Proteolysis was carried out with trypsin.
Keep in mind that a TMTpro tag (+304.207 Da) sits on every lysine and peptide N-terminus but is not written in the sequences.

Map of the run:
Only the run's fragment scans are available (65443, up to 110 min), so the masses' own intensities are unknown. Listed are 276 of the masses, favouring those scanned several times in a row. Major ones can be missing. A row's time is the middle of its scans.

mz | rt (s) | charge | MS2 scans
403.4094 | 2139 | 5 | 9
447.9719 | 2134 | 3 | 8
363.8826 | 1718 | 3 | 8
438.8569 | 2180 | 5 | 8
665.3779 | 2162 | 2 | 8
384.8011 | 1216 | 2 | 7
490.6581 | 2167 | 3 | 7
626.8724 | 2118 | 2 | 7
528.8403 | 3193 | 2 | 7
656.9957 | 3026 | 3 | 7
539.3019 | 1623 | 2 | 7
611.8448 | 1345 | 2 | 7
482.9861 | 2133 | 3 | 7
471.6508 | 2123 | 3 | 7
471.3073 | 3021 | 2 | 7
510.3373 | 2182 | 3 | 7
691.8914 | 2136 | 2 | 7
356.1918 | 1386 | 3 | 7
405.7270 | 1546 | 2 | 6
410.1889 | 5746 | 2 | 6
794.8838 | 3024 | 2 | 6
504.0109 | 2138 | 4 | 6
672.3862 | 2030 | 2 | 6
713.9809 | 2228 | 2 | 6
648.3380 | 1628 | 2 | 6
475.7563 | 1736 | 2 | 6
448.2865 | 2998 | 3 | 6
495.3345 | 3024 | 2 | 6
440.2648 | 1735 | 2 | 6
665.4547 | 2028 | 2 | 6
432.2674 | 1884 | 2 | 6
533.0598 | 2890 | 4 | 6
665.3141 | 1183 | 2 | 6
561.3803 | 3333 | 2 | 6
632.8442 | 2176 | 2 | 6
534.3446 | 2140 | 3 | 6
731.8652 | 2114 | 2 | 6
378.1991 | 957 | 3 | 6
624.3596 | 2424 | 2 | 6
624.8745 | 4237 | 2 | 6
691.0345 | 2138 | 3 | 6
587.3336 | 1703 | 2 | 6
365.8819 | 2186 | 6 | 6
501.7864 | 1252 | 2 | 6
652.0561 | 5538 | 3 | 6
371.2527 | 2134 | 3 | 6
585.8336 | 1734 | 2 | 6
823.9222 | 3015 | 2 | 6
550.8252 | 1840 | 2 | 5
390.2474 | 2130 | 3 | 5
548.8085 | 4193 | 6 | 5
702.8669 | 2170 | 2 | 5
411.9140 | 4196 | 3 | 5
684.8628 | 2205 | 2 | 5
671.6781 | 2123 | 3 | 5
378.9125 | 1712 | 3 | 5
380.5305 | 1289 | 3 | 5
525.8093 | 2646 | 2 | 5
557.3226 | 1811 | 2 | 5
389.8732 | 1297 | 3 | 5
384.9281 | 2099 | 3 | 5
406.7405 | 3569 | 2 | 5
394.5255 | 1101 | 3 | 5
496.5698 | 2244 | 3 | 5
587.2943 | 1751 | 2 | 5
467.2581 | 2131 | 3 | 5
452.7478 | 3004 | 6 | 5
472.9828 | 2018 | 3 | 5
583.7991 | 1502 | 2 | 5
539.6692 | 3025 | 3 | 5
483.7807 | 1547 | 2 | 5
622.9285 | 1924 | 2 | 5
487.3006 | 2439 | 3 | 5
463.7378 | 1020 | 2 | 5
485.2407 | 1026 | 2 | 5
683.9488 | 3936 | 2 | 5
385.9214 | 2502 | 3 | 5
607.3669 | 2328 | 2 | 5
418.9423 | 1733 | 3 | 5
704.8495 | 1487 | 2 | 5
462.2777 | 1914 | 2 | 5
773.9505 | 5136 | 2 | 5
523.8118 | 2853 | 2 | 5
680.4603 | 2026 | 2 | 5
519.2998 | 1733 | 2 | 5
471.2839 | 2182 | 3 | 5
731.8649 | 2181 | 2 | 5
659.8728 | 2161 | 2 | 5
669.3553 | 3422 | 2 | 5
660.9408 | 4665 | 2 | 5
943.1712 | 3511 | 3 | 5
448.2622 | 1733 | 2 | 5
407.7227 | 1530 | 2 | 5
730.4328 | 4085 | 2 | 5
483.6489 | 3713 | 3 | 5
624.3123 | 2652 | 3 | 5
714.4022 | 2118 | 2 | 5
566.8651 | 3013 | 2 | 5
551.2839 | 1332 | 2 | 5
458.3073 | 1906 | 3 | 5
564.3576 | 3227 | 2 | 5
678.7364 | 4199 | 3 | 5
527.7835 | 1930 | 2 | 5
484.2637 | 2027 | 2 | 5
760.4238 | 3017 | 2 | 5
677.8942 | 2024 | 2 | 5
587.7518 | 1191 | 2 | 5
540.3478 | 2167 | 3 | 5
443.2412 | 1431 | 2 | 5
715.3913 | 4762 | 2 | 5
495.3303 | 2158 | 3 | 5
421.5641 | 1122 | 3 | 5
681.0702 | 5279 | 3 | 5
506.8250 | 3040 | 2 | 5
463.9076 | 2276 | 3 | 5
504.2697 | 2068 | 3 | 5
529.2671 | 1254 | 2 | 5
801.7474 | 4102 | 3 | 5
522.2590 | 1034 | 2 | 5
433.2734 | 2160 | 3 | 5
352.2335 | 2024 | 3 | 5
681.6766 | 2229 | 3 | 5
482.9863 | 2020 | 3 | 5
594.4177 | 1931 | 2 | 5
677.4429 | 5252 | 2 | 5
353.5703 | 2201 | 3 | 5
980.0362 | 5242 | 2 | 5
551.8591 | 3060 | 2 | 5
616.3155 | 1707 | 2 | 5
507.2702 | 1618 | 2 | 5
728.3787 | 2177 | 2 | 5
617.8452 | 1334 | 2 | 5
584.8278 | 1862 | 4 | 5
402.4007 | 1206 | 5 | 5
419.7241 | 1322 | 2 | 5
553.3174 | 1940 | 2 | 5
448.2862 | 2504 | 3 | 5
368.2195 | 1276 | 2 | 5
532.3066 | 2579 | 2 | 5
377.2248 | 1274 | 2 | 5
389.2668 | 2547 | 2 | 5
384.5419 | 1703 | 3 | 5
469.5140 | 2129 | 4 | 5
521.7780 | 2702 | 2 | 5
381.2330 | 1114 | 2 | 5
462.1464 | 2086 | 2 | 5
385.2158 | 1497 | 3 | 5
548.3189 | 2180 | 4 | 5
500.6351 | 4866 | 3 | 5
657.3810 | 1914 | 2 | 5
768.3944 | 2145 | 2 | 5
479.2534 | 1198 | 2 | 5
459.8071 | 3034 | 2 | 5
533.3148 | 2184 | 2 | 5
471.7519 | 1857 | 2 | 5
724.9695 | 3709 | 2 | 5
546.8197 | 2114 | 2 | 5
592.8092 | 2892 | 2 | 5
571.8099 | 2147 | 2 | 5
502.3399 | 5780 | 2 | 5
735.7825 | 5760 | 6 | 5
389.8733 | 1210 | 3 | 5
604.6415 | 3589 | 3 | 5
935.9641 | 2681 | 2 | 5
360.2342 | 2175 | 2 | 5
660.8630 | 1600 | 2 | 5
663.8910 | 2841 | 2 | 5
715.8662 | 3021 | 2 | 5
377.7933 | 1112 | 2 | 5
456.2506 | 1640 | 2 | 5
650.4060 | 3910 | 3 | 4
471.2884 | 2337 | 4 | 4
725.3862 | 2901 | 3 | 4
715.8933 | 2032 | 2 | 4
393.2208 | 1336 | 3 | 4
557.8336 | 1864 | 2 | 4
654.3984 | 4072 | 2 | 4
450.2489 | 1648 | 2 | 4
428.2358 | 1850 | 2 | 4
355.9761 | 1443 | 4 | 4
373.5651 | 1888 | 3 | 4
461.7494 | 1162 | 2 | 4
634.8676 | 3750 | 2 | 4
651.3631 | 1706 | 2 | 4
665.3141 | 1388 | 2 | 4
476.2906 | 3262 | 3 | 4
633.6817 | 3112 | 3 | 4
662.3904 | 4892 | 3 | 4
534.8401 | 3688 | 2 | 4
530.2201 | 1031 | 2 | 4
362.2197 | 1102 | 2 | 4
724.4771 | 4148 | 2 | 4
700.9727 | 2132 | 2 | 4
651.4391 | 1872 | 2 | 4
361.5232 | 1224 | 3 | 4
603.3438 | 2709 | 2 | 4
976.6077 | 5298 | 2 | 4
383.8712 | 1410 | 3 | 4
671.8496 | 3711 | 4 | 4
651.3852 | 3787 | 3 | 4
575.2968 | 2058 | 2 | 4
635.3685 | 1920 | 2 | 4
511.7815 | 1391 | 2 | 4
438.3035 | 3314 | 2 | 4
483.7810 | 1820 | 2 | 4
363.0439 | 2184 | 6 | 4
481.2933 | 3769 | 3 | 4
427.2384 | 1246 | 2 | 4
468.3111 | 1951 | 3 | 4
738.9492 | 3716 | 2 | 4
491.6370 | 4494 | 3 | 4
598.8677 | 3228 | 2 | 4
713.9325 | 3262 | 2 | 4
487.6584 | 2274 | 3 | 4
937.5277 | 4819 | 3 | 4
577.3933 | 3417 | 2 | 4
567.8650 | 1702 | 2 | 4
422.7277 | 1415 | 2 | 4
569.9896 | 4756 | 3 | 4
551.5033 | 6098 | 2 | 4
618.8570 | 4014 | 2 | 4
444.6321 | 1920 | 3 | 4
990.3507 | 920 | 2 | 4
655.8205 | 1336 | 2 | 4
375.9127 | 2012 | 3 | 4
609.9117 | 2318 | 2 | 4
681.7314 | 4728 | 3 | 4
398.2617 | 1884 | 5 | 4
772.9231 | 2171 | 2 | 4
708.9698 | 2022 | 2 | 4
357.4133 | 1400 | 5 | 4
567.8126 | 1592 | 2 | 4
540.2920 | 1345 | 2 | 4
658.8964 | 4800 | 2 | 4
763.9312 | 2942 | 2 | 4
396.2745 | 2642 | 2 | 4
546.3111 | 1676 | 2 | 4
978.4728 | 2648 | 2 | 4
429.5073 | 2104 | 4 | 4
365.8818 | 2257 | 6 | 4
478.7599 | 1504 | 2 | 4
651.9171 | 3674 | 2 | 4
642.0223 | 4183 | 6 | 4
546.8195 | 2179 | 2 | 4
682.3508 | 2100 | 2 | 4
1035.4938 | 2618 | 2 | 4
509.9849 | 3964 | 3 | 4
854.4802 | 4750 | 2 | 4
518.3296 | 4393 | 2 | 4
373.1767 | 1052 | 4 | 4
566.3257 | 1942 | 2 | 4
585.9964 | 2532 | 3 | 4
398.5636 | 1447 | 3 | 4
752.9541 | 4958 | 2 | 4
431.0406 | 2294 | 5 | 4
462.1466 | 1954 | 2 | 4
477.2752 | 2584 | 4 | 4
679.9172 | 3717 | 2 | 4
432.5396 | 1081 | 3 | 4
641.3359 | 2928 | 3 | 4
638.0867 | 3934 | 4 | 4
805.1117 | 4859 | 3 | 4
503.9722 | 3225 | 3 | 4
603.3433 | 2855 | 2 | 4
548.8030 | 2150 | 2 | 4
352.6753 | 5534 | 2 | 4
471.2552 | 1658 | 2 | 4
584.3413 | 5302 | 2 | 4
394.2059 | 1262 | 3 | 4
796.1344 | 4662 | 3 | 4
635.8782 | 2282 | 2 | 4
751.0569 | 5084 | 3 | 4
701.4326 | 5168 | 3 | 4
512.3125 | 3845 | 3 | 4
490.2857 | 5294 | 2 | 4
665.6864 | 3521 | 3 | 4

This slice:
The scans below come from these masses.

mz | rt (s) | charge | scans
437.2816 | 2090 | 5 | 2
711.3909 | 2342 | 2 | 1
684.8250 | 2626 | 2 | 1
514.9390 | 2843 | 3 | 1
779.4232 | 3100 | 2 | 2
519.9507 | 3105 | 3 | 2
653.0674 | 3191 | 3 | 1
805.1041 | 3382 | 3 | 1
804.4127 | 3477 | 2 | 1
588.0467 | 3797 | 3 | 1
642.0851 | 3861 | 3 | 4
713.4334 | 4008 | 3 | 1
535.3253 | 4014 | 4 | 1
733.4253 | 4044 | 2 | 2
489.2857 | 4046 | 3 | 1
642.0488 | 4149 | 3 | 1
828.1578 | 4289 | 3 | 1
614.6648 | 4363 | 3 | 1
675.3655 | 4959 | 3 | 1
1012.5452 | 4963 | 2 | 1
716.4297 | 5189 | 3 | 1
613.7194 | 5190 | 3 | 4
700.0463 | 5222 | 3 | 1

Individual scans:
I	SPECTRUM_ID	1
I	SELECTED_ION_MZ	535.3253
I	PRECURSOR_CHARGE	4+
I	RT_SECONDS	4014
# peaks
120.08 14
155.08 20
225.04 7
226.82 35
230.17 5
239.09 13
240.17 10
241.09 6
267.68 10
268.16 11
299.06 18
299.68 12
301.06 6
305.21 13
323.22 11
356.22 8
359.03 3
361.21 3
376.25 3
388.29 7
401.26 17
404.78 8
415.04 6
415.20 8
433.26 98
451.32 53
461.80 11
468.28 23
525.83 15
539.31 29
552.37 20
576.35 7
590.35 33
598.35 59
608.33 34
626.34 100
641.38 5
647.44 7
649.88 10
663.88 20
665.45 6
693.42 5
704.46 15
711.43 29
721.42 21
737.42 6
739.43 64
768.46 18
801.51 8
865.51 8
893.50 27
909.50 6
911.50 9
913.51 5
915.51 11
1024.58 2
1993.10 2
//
Peptide: AKNQEFFLTK (99%)
Labelled peaks:
mz,ion
120.08,immonium F
267.68,y2-H2O²⁺
305.21,intact tag
376.25,b1
404.78,b2²⁺
451.32,y1
461.80,b3²⁺
525.83,b4²⁺
552.37,y2
590.35,b5²⁺
647.44,y3-H2O
663.88,b6²⁺
665.45,y3
737.42,b7²⁺

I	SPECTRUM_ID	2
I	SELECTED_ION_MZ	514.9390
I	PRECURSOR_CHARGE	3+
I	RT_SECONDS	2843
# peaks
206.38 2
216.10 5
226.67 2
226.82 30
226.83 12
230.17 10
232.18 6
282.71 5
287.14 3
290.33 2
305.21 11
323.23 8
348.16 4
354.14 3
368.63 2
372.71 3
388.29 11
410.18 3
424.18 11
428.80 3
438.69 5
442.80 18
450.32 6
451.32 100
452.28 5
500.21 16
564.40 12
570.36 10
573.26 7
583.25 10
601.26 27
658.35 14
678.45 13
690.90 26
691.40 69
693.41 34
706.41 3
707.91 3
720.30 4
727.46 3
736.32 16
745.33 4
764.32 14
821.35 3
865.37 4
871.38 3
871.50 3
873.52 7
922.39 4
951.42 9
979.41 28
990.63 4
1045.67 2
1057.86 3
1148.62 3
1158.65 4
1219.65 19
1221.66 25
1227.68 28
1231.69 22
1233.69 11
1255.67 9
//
Peptide: none found

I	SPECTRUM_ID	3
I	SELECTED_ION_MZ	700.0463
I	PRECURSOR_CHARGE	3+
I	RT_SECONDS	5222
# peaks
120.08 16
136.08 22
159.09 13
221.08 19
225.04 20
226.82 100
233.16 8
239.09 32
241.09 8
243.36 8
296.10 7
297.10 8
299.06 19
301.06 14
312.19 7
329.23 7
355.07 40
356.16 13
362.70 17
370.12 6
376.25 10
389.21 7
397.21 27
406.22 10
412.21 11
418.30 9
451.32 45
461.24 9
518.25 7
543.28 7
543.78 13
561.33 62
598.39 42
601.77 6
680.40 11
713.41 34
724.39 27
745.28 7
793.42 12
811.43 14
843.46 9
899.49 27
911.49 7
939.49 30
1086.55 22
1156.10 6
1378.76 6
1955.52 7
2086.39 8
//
Peptide: AGQYSQFIWDFK (99%)
Labelled peaks:
mz,ion
120.08,immonium F
136.08,immonium Y
159.09,immonium W
376.25,b1
389.21,int(QFI)
451.32,y1
561.33,b3
598.39,y2
713.41,y3
724.39,b4
793.42,b5-H2O
811.43,b5
899.49,y4
911.49,a6
939.49,b6
1086.55,b7

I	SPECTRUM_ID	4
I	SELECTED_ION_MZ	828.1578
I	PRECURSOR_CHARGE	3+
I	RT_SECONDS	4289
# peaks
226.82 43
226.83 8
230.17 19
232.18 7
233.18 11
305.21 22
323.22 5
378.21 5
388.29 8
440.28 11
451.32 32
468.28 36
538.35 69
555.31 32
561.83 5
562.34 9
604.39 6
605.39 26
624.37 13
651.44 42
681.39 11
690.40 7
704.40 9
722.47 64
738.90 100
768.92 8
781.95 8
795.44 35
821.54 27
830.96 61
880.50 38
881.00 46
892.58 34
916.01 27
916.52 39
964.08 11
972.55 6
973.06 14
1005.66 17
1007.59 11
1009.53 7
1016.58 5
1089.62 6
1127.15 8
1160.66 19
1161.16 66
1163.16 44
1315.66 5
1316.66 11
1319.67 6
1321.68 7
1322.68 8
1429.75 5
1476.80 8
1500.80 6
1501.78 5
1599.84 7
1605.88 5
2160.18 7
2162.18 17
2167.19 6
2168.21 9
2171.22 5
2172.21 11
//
Peptide: YSPYKNDIAVAISK via the M+1 peak (99%)
Labelled peaks:
mz,ion
305.21,intact tag
440.28,a1
451.32,y1
468.28,b1
538.35,y2
555.31,b2
624.37,b5²⁺
651.44,y3
681.39,b6²⁺
722.47,y4
738.90,b7²⁺
795.44,b8²⁺
821.54,y5
830.96,b9²⁺
880.50,b10²⁺
881.00,b10²⁺ isotope
892.58,y6
916.01,b11²⁺
916.52,b11²⁺ isotope
964.08,y12²⁺
972.55,b12²⁺
973.06,b12²⁺ isotope
1005.66,y7
1007.59,y13²⁺
1476.80,b7

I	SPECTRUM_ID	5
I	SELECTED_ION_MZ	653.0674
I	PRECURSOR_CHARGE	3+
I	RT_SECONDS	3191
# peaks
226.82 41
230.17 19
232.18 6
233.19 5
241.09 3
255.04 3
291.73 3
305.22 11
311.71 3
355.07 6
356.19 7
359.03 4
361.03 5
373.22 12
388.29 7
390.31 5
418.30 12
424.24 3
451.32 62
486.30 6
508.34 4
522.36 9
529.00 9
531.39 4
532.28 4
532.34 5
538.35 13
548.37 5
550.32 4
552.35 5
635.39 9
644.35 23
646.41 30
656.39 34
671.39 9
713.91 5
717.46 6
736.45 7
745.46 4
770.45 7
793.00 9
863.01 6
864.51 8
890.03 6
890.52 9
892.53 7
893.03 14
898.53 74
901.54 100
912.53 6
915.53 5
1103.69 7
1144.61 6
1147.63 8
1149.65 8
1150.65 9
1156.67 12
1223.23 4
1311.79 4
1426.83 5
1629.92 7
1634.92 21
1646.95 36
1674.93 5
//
Peptide: LLDAHKGQLPTR (99%)
Labelled peaks:
mz,ion
305.22,intact tag
356.19,y3-NH3
373.22,y3
390.31,a1
418.30,b1
486.30,y4
531.39,b2
552.35,y7²⁺
635.39,b6-NH3²⁺
646.41,b3
656.39,y9²⁺
671.39,y6
713.91,y10²⁺
717.46,b4
736.45,b8²⁺
770.45,y11²⁺
793.00,b9²⁺
1103.69,y7
1311.79,y9
1426.83,y10

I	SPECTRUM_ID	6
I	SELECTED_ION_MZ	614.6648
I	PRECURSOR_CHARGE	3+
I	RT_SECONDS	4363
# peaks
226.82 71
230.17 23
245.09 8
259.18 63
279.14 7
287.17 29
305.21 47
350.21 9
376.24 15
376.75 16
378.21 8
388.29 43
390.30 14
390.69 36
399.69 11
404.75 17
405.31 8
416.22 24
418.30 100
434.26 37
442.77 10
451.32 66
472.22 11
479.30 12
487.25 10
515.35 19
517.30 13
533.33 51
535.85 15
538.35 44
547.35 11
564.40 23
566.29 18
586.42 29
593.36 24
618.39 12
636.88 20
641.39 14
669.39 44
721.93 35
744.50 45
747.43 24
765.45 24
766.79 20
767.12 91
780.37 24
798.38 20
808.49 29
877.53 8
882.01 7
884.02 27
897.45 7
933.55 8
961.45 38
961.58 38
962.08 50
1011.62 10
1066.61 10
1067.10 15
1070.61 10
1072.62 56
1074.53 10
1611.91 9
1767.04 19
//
Peptide: M(ox)NMTYLVMSK (95%)
Labelled peaks:
mz,ion
305.21,intact tag
451.32,y1
538.35,y2
566.29,b2
669.39,y3
780.37,b4-H2O
798.38,b4
897.45,b5-CH4SO
961.45,b5
1074.53,b6

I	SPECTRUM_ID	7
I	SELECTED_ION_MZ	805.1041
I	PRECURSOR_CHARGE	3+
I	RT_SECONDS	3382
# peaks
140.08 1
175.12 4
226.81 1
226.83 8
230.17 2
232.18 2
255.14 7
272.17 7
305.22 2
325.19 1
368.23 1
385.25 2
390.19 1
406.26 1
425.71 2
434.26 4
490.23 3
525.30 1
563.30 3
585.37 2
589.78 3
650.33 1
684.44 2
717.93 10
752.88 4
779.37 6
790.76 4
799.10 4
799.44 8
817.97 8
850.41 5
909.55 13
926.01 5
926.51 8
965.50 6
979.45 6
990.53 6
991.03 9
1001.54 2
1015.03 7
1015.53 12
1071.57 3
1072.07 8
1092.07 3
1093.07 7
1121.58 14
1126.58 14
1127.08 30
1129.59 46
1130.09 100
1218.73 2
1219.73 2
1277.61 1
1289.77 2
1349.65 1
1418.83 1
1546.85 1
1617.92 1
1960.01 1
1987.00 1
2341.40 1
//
Peptide: EESEAEQAVARPQVTVIPR (99%)
Labelled peaks:
mz,ion
175.12,y1
255.14,y2-NH3
272.17,y2
305.22,intact tag
325.19,int(PQV)
368.23,y3-NH3
385.25,y3
406.26,a1
434.26,b1
525.30,int(PQVTV)
563.30,b2
585.37,y5
650.33,b3
684.44,y6
717.93,y13²⁺
752.88,b11²⁺
779.37,b4
799.10,precursor-H2O³⁺
799.44,precursor-NH3³⁺
817.97,y15²⁺
850.41,b5
909.55,y8
926.01,y17²⁺
926.51,y17²⁺ isotope
965.50,b15²⁺
979.45,b6
990.53,y18²⁺
991.03,y18²⁺ isotope
1015.03,b16²⁺
1015.53,b16²⁺ isotope
1071.57,b17²⁺
1218.73,y11-NH3
1219.73,y11-NH3 isotope
1277.61,b9
1289.77,y12-NH3
1617.92,y15-NH3

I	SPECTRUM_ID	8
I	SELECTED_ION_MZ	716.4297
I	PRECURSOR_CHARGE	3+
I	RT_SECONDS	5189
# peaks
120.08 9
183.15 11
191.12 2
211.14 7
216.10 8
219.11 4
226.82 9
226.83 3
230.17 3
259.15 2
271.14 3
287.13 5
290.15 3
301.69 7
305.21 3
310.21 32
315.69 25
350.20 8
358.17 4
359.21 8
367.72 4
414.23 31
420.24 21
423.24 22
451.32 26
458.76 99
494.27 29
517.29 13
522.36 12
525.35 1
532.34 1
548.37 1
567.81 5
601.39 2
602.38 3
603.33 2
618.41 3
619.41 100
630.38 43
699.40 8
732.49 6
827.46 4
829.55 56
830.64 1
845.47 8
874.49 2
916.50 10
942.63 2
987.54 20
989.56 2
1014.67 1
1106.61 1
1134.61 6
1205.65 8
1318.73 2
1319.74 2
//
Peptide: DPISQAAFALPLPAK (99%)
Labelled peaks:
mz,ion
120.08,immonium F
183.15,int(PI-CO)
191.12,int(AF-CO)
211.14,int(PI)
216.10,int(SQ)
219.11,int(AF)
271.14,int(QAA)
287.13,int(SQA)
290.15,int(AAF)
301.69,y3-NH3²⁺
305.21,intact tag
310.21,y3²⁺
358.17,int(SQAA)
420.24,b1
451.32,y1
517.29,b2
522.36,y2
601.39,y3-H2O
602.38,a3
619.41,y3
630.38,b3
699.40,b4-H2O
732.49,y4
827.46,b5-H2O
829.55,y5
845.47,b5
916.50,b6
942.63,y6
987.54,b7
1106.61,a8
1134.61,b8
1205.65,b9
1318.73,b10
1319.74,b10 isotope

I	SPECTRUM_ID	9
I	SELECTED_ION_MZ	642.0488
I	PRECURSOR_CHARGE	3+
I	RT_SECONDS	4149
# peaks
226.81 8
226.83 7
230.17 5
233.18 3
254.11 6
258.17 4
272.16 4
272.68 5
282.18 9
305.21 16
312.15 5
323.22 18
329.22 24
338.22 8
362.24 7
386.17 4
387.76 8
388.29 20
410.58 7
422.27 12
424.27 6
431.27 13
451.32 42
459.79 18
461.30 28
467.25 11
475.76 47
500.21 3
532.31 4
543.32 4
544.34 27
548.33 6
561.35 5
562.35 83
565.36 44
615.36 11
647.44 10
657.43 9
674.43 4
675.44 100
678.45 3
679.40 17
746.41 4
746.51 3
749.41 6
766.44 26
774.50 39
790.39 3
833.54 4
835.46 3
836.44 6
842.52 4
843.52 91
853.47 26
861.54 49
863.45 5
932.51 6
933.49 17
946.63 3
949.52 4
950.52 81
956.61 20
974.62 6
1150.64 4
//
Peptide: GVTLVSLPSSNNK (99%)
Labelled peaks:
mz,ion
305.21,intact tag
362.24,b1
386.17,int(PSSN)
451.32,y1
461.30,b2
467.25,y6-NH3²⁺
475.76,y6²⁺
500.21,int(PSSNN)
532.31,y7²⁺
544.34,b3-H2O
548.33,y2-NH3
562.35,b3
565.36,y2
647.44,a4
657.43,b4-H2O
675.44,b4
679.40,y3
746.51,a5
749.41,y4-NH3
766.44,y4
774.50,b5
833.54,a6
835.46,y5-H2O
836.44,y5-NH3
843.52,b6-H2O
853.47,y5
861.54,b6
932.51,y6-H2O
933.49,y6-NH3
946.63,a7
950.52,y6
956.61,b7-H2O
974.62,b7
1150.64,y8

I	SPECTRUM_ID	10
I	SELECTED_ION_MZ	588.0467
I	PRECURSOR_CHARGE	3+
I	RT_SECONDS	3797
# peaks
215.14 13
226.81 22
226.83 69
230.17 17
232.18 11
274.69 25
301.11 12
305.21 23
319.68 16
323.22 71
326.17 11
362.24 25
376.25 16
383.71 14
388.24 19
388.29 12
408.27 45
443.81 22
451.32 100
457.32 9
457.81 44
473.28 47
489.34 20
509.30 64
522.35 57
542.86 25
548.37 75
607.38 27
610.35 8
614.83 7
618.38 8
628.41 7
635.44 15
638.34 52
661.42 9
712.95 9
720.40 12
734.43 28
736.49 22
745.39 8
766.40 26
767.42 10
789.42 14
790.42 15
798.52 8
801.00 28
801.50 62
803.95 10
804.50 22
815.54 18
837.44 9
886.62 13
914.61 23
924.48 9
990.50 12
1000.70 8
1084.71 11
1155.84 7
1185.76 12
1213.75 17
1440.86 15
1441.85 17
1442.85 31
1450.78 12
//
Peptide: RAIVAVIGEPK via the M+1 peak (99%)
Labelled peaks:
mz,ion
274.69,y2²⁺
305.21,intact tag
323.22,b3²⁺
408.27,b5²⁺
451.32,y1
457.81,b6²⁺
542.86,b8²⁺
548.37,y2
607.38,b9²⁺
628.41,b3-NH3
734.43,y4
798.52,b5-NH3
815.54,b5
886.62,a6
914.61,b6
1084.71,b8
1185.76,a9
1213.75,b9

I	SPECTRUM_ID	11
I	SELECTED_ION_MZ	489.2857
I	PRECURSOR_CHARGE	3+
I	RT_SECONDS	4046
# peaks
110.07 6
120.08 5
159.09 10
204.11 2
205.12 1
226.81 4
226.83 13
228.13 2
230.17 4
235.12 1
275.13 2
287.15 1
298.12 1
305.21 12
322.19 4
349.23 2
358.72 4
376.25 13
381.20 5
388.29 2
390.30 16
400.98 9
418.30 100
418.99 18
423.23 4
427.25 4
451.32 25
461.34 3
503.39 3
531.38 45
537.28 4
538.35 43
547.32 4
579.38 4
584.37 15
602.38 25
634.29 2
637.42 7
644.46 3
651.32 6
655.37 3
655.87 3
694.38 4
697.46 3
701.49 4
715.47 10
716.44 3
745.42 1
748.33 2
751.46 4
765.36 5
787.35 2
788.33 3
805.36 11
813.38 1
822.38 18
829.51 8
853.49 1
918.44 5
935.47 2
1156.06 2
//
Peptide: LIIGNNNTFR (99%)
Labelled peaks:
mz,ion
120.08,immonium F
305.21,intact tag
322.19,y2
390.30,a1
418.30,b1
423.23,y3
503.39,a2
531.38,b2
537.28,y4
634.29,y5-NH3
644.46,b3
651.32,y5
701.49,b4
748.33,y6-NH3
765.36,y6
805.36,y7-NH3
822.38,y7
918.44,y8-NH3
935.47,y8

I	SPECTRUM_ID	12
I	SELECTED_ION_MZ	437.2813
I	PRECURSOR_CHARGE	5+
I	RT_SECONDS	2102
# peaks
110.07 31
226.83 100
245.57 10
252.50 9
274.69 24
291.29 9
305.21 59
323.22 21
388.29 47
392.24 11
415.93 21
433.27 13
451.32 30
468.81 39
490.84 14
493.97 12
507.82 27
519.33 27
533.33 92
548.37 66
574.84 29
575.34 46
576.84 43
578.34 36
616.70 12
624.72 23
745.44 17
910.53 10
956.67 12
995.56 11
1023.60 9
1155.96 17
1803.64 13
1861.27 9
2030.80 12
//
Peptide: QAKEHKPK (95%)
Labelled peaks:
mz,ion
110.07,immonium H
274.69,y2²⁺
305.21,intact tag
433.27,b1
451.32,y1
468.81,b3²⁺
490.84,y3²⁺
533.33,b4²⁺
548.37,y2

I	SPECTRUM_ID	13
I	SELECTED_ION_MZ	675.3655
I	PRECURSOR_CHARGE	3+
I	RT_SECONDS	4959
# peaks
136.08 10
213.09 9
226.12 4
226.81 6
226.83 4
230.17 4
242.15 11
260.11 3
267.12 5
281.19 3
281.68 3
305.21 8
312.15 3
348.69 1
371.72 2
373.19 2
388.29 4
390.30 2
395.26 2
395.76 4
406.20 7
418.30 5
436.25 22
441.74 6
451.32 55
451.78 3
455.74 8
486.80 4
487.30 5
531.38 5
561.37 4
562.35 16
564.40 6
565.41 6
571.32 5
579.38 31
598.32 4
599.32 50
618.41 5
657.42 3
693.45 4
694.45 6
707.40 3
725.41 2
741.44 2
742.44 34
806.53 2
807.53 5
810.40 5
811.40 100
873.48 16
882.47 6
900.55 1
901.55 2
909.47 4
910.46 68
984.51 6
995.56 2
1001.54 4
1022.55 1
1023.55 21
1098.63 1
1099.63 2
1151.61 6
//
Peptide: MYPDVLQMYQK (99%)
Labelled peaks:
mz,ion
136.08,immonium Y
213.09,int(PD)
242.15,int(LQ)
260.11,int(QM)
281.68,y2-NH3²⁺
305.21,intact tag
312.15,int(PDV)
371.72,y3²⁺
373.19,int(LQM)
436.25,b1
451.32,y1
561.37,y2-H2O
562.35,y2-NH3
571.32,a2
579.38,y2
599.32,b2
725.41,y3-NH3
742.44,y3
811.40,b4
873.48,y4
882.47,a5
910.46,b5
984.51,y5-NH3
995.56,a6
1001.54,y5
1023.55,b6
1151.61,b7
Likely also present: ILSGPQAGSVLELK, 3+, precursor 674.08. Ions: b2 531.38, y2 564.40, b3 618.41, y3 693.45, y4 806.53, b6 900.55

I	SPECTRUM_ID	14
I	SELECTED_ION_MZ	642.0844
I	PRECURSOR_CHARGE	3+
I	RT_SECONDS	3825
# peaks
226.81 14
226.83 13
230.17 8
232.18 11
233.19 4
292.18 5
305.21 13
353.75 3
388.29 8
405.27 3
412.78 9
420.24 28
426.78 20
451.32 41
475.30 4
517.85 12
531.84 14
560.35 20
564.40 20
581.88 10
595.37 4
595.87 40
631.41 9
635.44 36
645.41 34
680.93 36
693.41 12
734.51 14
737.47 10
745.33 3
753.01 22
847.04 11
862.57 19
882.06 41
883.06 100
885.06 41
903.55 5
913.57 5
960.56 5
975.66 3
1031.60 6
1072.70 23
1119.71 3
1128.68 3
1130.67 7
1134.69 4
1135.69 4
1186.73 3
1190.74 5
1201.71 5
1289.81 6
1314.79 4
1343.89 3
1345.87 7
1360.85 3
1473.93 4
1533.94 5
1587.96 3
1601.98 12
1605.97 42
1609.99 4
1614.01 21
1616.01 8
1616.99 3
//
Peptide: DKPLGAVALK (99%)
Labelled peaks:
mz,ion
305.21,intact tag
420.24,b1
426.78,b2²⁺
451.32,y1
475.30,b3²⁺
531.84,b4²⁺
560.35,b5²⁺
564.40,y2
595.87,b6²⁺
635.44,y3
645.41,b7²⁺
680.93,b8²⁺
734.51,y4
737.47,b9²⁺
753.01,y9²⁺
862.57,y6
975.66,y7
1072.70,y8
1119.71,b5
1190.74,b6
1289.81,b7
1360.85,b8
1473.93,b9

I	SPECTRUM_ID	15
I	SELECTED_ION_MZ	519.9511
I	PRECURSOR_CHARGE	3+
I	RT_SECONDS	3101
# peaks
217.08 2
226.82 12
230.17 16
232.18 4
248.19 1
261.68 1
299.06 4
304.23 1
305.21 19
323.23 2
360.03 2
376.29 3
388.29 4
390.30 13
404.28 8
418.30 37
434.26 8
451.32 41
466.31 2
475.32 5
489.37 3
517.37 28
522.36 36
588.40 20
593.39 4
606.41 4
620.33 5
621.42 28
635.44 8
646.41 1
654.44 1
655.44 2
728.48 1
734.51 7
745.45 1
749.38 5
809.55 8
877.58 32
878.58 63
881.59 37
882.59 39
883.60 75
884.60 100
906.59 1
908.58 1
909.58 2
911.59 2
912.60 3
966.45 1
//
Peptide: EWESEAAK (90%)
Labelled peaks:
mz,ion
261.68,y2²⁺
305.21,intact tag
434.26,b1
451.32,y1
522.36,y2
593.39,y3
620.33,b2
749.38,b3

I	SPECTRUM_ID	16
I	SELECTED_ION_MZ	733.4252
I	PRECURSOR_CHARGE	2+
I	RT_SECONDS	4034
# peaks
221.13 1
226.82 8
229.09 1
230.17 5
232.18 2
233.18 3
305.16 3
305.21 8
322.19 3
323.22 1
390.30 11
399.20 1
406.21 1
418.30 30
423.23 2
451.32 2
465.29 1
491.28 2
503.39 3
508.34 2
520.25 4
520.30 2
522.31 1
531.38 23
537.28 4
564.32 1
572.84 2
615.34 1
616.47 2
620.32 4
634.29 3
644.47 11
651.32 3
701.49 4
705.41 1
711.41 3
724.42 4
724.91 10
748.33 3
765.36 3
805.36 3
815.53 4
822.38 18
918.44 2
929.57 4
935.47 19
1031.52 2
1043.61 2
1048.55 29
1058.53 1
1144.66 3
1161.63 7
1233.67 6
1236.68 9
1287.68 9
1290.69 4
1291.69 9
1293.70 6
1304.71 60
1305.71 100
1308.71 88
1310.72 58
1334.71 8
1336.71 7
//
Same neutral mass as scan 11, at another charge and at about the same time. Shared peaks include that scan's b4, y2, y3, y4, y5, y6, y7 and y8.
Peptide: LIIGNNNTFR (99%)
Labelled peaks:
mz,ion
305.16,y2-NH3
305.21,intact tag
322.19,y2
390.30,a1
399.20,int(IGNN)
406.21,y3-NH3
418.30,b1
423.23,y3
503.39,a2
520.25,y4-NH3
531.38,b2
537.28,y4
616.47,a3
634.29,y5-NH3
644.47,b3
651.32,y5
701.49,b4
724.42,precursor-H2O²⁺
724.91,precursor-NH3²⁺
748.33,y6-NH3
765.36,y6
805.36,y7-NH3
815.53,b5
822.38,y7
918.44,y8-NH3
929.57,b6
935.47,y8
1031.52,y9-NH3
1043.61,b7
1048.55,y9
1144.66,b8

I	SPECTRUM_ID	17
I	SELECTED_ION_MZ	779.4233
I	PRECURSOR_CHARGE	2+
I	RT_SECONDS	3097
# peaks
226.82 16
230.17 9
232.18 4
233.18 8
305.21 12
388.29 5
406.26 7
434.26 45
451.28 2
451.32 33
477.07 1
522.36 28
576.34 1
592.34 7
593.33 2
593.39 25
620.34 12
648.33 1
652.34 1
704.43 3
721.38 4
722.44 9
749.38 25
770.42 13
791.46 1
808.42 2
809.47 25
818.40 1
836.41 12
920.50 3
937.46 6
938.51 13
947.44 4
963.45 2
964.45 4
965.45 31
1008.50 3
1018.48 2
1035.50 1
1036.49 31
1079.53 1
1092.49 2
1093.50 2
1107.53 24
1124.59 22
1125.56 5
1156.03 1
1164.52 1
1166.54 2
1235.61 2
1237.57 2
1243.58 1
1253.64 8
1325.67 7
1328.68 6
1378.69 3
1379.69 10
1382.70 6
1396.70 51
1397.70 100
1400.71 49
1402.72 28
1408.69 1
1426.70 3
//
The same neutral mass as scan 15, at another charge and at about the same time. Shared peaks include scan 15's b1, b2, b3, y1, y2 and y3.
Peptide: EWESEAAK (99%)
Labelled peaks:
mz,ion
305.21,intact tag
406.26,a1
434.26,b1
451.32,y1
522.36,y2
592.34,a2
593.39,y3
620.34,b2
704.43,y4-H2O
721.38,a3
722.44,y4
749.38,b3
770.42,precursor-H2O²⁺
791.46,y5-H2O
808.42,a4
809.47,y5
818.40,b4-H2O
836.41,b4
920.50,y6-H2O
937.46,a5
938.51,y6
947.44,b5-H2O
965.45,b5
1008.50,a6
1018.48,b6-H2O
1036.49,b6
1079.53,a7
1107.53,b7
1124.59,y7

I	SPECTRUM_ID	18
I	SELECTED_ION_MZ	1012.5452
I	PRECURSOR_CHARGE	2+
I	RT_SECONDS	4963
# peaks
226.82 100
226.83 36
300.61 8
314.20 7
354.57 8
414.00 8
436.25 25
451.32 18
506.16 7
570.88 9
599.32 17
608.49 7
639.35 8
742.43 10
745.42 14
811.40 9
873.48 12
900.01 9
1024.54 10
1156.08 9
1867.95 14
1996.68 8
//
Same neutral mass as scan 13, at another charge and at about the same time. Recurring here: that scan's b1, b2, b4, y1, y3 and y4.
Peptide: MYPDVLQMYQK (99%)
Labelled peaks:
mz,ion
436.25,b1
451.32,y1
599.32,b2
742.43,y3
811.40,b4
873.48,y4

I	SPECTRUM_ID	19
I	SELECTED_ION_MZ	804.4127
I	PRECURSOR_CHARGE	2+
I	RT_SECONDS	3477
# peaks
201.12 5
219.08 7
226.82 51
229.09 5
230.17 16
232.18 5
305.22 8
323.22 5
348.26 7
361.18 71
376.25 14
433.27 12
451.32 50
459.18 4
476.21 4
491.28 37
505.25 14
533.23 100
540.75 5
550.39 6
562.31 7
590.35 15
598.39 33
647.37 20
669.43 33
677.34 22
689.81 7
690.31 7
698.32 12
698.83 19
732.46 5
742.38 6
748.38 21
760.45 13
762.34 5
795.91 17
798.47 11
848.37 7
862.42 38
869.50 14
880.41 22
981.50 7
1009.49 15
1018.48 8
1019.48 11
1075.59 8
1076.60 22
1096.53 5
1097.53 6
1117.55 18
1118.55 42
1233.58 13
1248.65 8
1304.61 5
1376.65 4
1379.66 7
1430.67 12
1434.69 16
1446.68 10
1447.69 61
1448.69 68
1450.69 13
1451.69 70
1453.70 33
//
Peptide: ADVGISLDGDADR (99%)
Labelled peaks:
mz,ion
305.22,intact tag
348.26,a1
361.18,y3
376.25,b1
459.18,y4-NH3
476.21,y4
491.28,b2
533.23,y5
590.35,b3
647.37,b4
732.46,a5
760.45,b5
848.37,y8
1018.48,y10
1075.59,b8
1117.55,y11
Likely also present: QEDANFSNNAM(ox)AEAFK, 3+, precursor 804.40. Ions: y1 451.32, b2 562.31, y2 598.39, y3 669.43, b3 677.34, b4 748.38, y4 798.47, b5 862.42, y5 869.50, b6 1009.49, b7 1096.53

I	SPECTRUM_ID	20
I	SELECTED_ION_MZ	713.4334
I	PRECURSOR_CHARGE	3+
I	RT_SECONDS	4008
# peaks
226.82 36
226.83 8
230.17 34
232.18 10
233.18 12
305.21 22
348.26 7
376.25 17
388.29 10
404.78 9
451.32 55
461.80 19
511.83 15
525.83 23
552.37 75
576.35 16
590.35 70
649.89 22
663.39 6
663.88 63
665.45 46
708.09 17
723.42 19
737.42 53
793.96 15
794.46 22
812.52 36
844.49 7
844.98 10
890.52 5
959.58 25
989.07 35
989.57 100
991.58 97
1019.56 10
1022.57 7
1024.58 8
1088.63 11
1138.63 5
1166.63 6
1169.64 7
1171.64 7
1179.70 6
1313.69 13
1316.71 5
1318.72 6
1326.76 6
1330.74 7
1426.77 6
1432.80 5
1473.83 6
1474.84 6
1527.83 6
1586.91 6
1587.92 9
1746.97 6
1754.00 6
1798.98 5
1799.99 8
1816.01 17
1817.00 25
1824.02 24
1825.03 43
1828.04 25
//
The same neutral mass as scan 1, in a different charge state and at about the same time. Shared peaks include that scan's b3²⁺, b4²⁺, b5²⁺, b6²⁺, b7²⁺, y1, y2 and y3.
Peptide: AKNQEFFLTK (99%)
Labelled peaks:
mz,ion
305.21,intact tag
348.26,a1
376.25,b1
404.78,b2²⁺
451.32,y1
461.80,b3²⁺
525.83,b4²⁺
552.37,y2
590.35,b5²⁺
663.88,b6²⁺
665.45,y3
737.42,b7²⁺
793.96,b8²⁺
794.46,b8²⁺ isotope
812.52,y4
844.49,b9²⁺
844.98,b9²⁺ isotope
959.58,y5
1088.63,y6
1179.70,b5
1313.69,y8-NH3
1326.76,b6
1330.74,y8
1473.83,b7
1474.84,b7 isotope
1586.91,b8
1587.92,b8 isotope

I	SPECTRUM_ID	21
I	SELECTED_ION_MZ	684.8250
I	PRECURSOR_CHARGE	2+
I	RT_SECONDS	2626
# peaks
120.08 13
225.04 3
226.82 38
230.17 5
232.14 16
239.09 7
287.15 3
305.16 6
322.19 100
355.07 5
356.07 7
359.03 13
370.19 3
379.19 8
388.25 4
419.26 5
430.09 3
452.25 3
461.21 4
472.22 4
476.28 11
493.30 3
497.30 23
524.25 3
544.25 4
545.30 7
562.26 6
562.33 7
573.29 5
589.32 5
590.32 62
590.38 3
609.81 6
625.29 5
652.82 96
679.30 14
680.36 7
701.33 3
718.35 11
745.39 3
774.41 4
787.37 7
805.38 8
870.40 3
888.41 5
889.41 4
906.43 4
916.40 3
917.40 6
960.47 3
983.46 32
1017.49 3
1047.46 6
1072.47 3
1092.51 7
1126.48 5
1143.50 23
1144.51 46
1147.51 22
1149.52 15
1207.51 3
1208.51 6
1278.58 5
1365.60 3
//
Peptide: M(ox)YETSDFR (98%)
Labelled peaks:
mz,ion
120.08,immonium F
305.16,y2-NH3
322.19,y2
452.25,b1
524.25,y4
625.29,y5
652.82,precursor-CH4SO²⁺
680.36,b3-CH4SO
917.40,y7
983.46,b6-CH4SO
1047.46,b6

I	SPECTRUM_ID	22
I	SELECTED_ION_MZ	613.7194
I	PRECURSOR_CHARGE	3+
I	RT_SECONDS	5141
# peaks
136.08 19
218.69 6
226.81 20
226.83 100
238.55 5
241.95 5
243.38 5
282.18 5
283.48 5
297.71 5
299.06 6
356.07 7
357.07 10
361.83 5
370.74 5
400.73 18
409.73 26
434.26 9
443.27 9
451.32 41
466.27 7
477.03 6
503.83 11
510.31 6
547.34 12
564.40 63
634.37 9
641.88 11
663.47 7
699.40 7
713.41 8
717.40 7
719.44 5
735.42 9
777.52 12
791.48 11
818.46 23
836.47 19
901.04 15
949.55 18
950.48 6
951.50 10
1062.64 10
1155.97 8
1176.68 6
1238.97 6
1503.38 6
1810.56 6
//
Peptide: EISTTLLNVIK (99%)
Labelled peaks:
mz,ion
434.26,b1
451.32,y1
547.34,b2
564.40,y2
634.37,b3
663.47,y3
717.40,b4-H2O
735.42,b4
777.52,y4
818.46,b5-H2O
836.47,b5
949.55,b6
1062.64,b7
1176.68,b8

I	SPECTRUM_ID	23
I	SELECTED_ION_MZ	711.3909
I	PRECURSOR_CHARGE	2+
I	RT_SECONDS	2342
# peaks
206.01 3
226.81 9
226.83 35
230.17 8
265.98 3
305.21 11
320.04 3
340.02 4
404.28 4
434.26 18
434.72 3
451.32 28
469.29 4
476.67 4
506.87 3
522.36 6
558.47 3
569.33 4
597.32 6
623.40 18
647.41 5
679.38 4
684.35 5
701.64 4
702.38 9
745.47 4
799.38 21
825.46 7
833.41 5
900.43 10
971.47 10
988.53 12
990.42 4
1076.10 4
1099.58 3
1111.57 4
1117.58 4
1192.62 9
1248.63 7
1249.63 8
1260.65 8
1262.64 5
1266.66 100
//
Peptide: EYSDTAK (99%)
Labelled peaks:
mz,ion
305.21,intact tag
434.26,b1
451.32,y1
522.36,y2
569.33,a2
597.32,b2
623.40,y3
684.35,b3
702.38,precursor-H2O²⁺
799.38,b4
825.46,y5
900.43,b5
971.47,b6
988.53,y6

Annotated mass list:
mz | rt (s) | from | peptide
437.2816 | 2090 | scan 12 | QAKEHKPK
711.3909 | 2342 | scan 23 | EYSDTAK
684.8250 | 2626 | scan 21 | M(ox)YETSDFR
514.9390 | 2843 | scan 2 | not assigned
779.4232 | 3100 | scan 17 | EWESEAAK
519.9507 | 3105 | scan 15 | EWESEAAK
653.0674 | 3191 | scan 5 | LLDAHKGQLPTR
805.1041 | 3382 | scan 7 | EESEAEQAVARPQVTVIPR
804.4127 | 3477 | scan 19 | ADVGISLDGDADR
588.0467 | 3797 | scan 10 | RAIVAVIGEPK via the M+1 peak
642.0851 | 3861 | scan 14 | DKPLGAVALK
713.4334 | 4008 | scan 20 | AKNQEFFLTK
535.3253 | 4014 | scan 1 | AKNQEFFLTK
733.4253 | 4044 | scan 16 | LIIGNNNTFR
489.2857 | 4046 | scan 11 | LIIGNNNTFR
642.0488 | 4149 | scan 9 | GVTLVSLPSSNNK
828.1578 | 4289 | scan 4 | YSPYKNDIAVAISK via the M+1 peak
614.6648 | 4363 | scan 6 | M(ox)NMTYLVMSK
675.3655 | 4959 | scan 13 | MYPDVLQMYQK
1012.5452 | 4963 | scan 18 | MYPDVLQMYQK
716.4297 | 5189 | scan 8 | DPISQAAFALPLPAK
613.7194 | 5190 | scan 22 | EISTTLLNVIK
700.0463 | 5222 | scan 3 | AGQYSQFIWDFK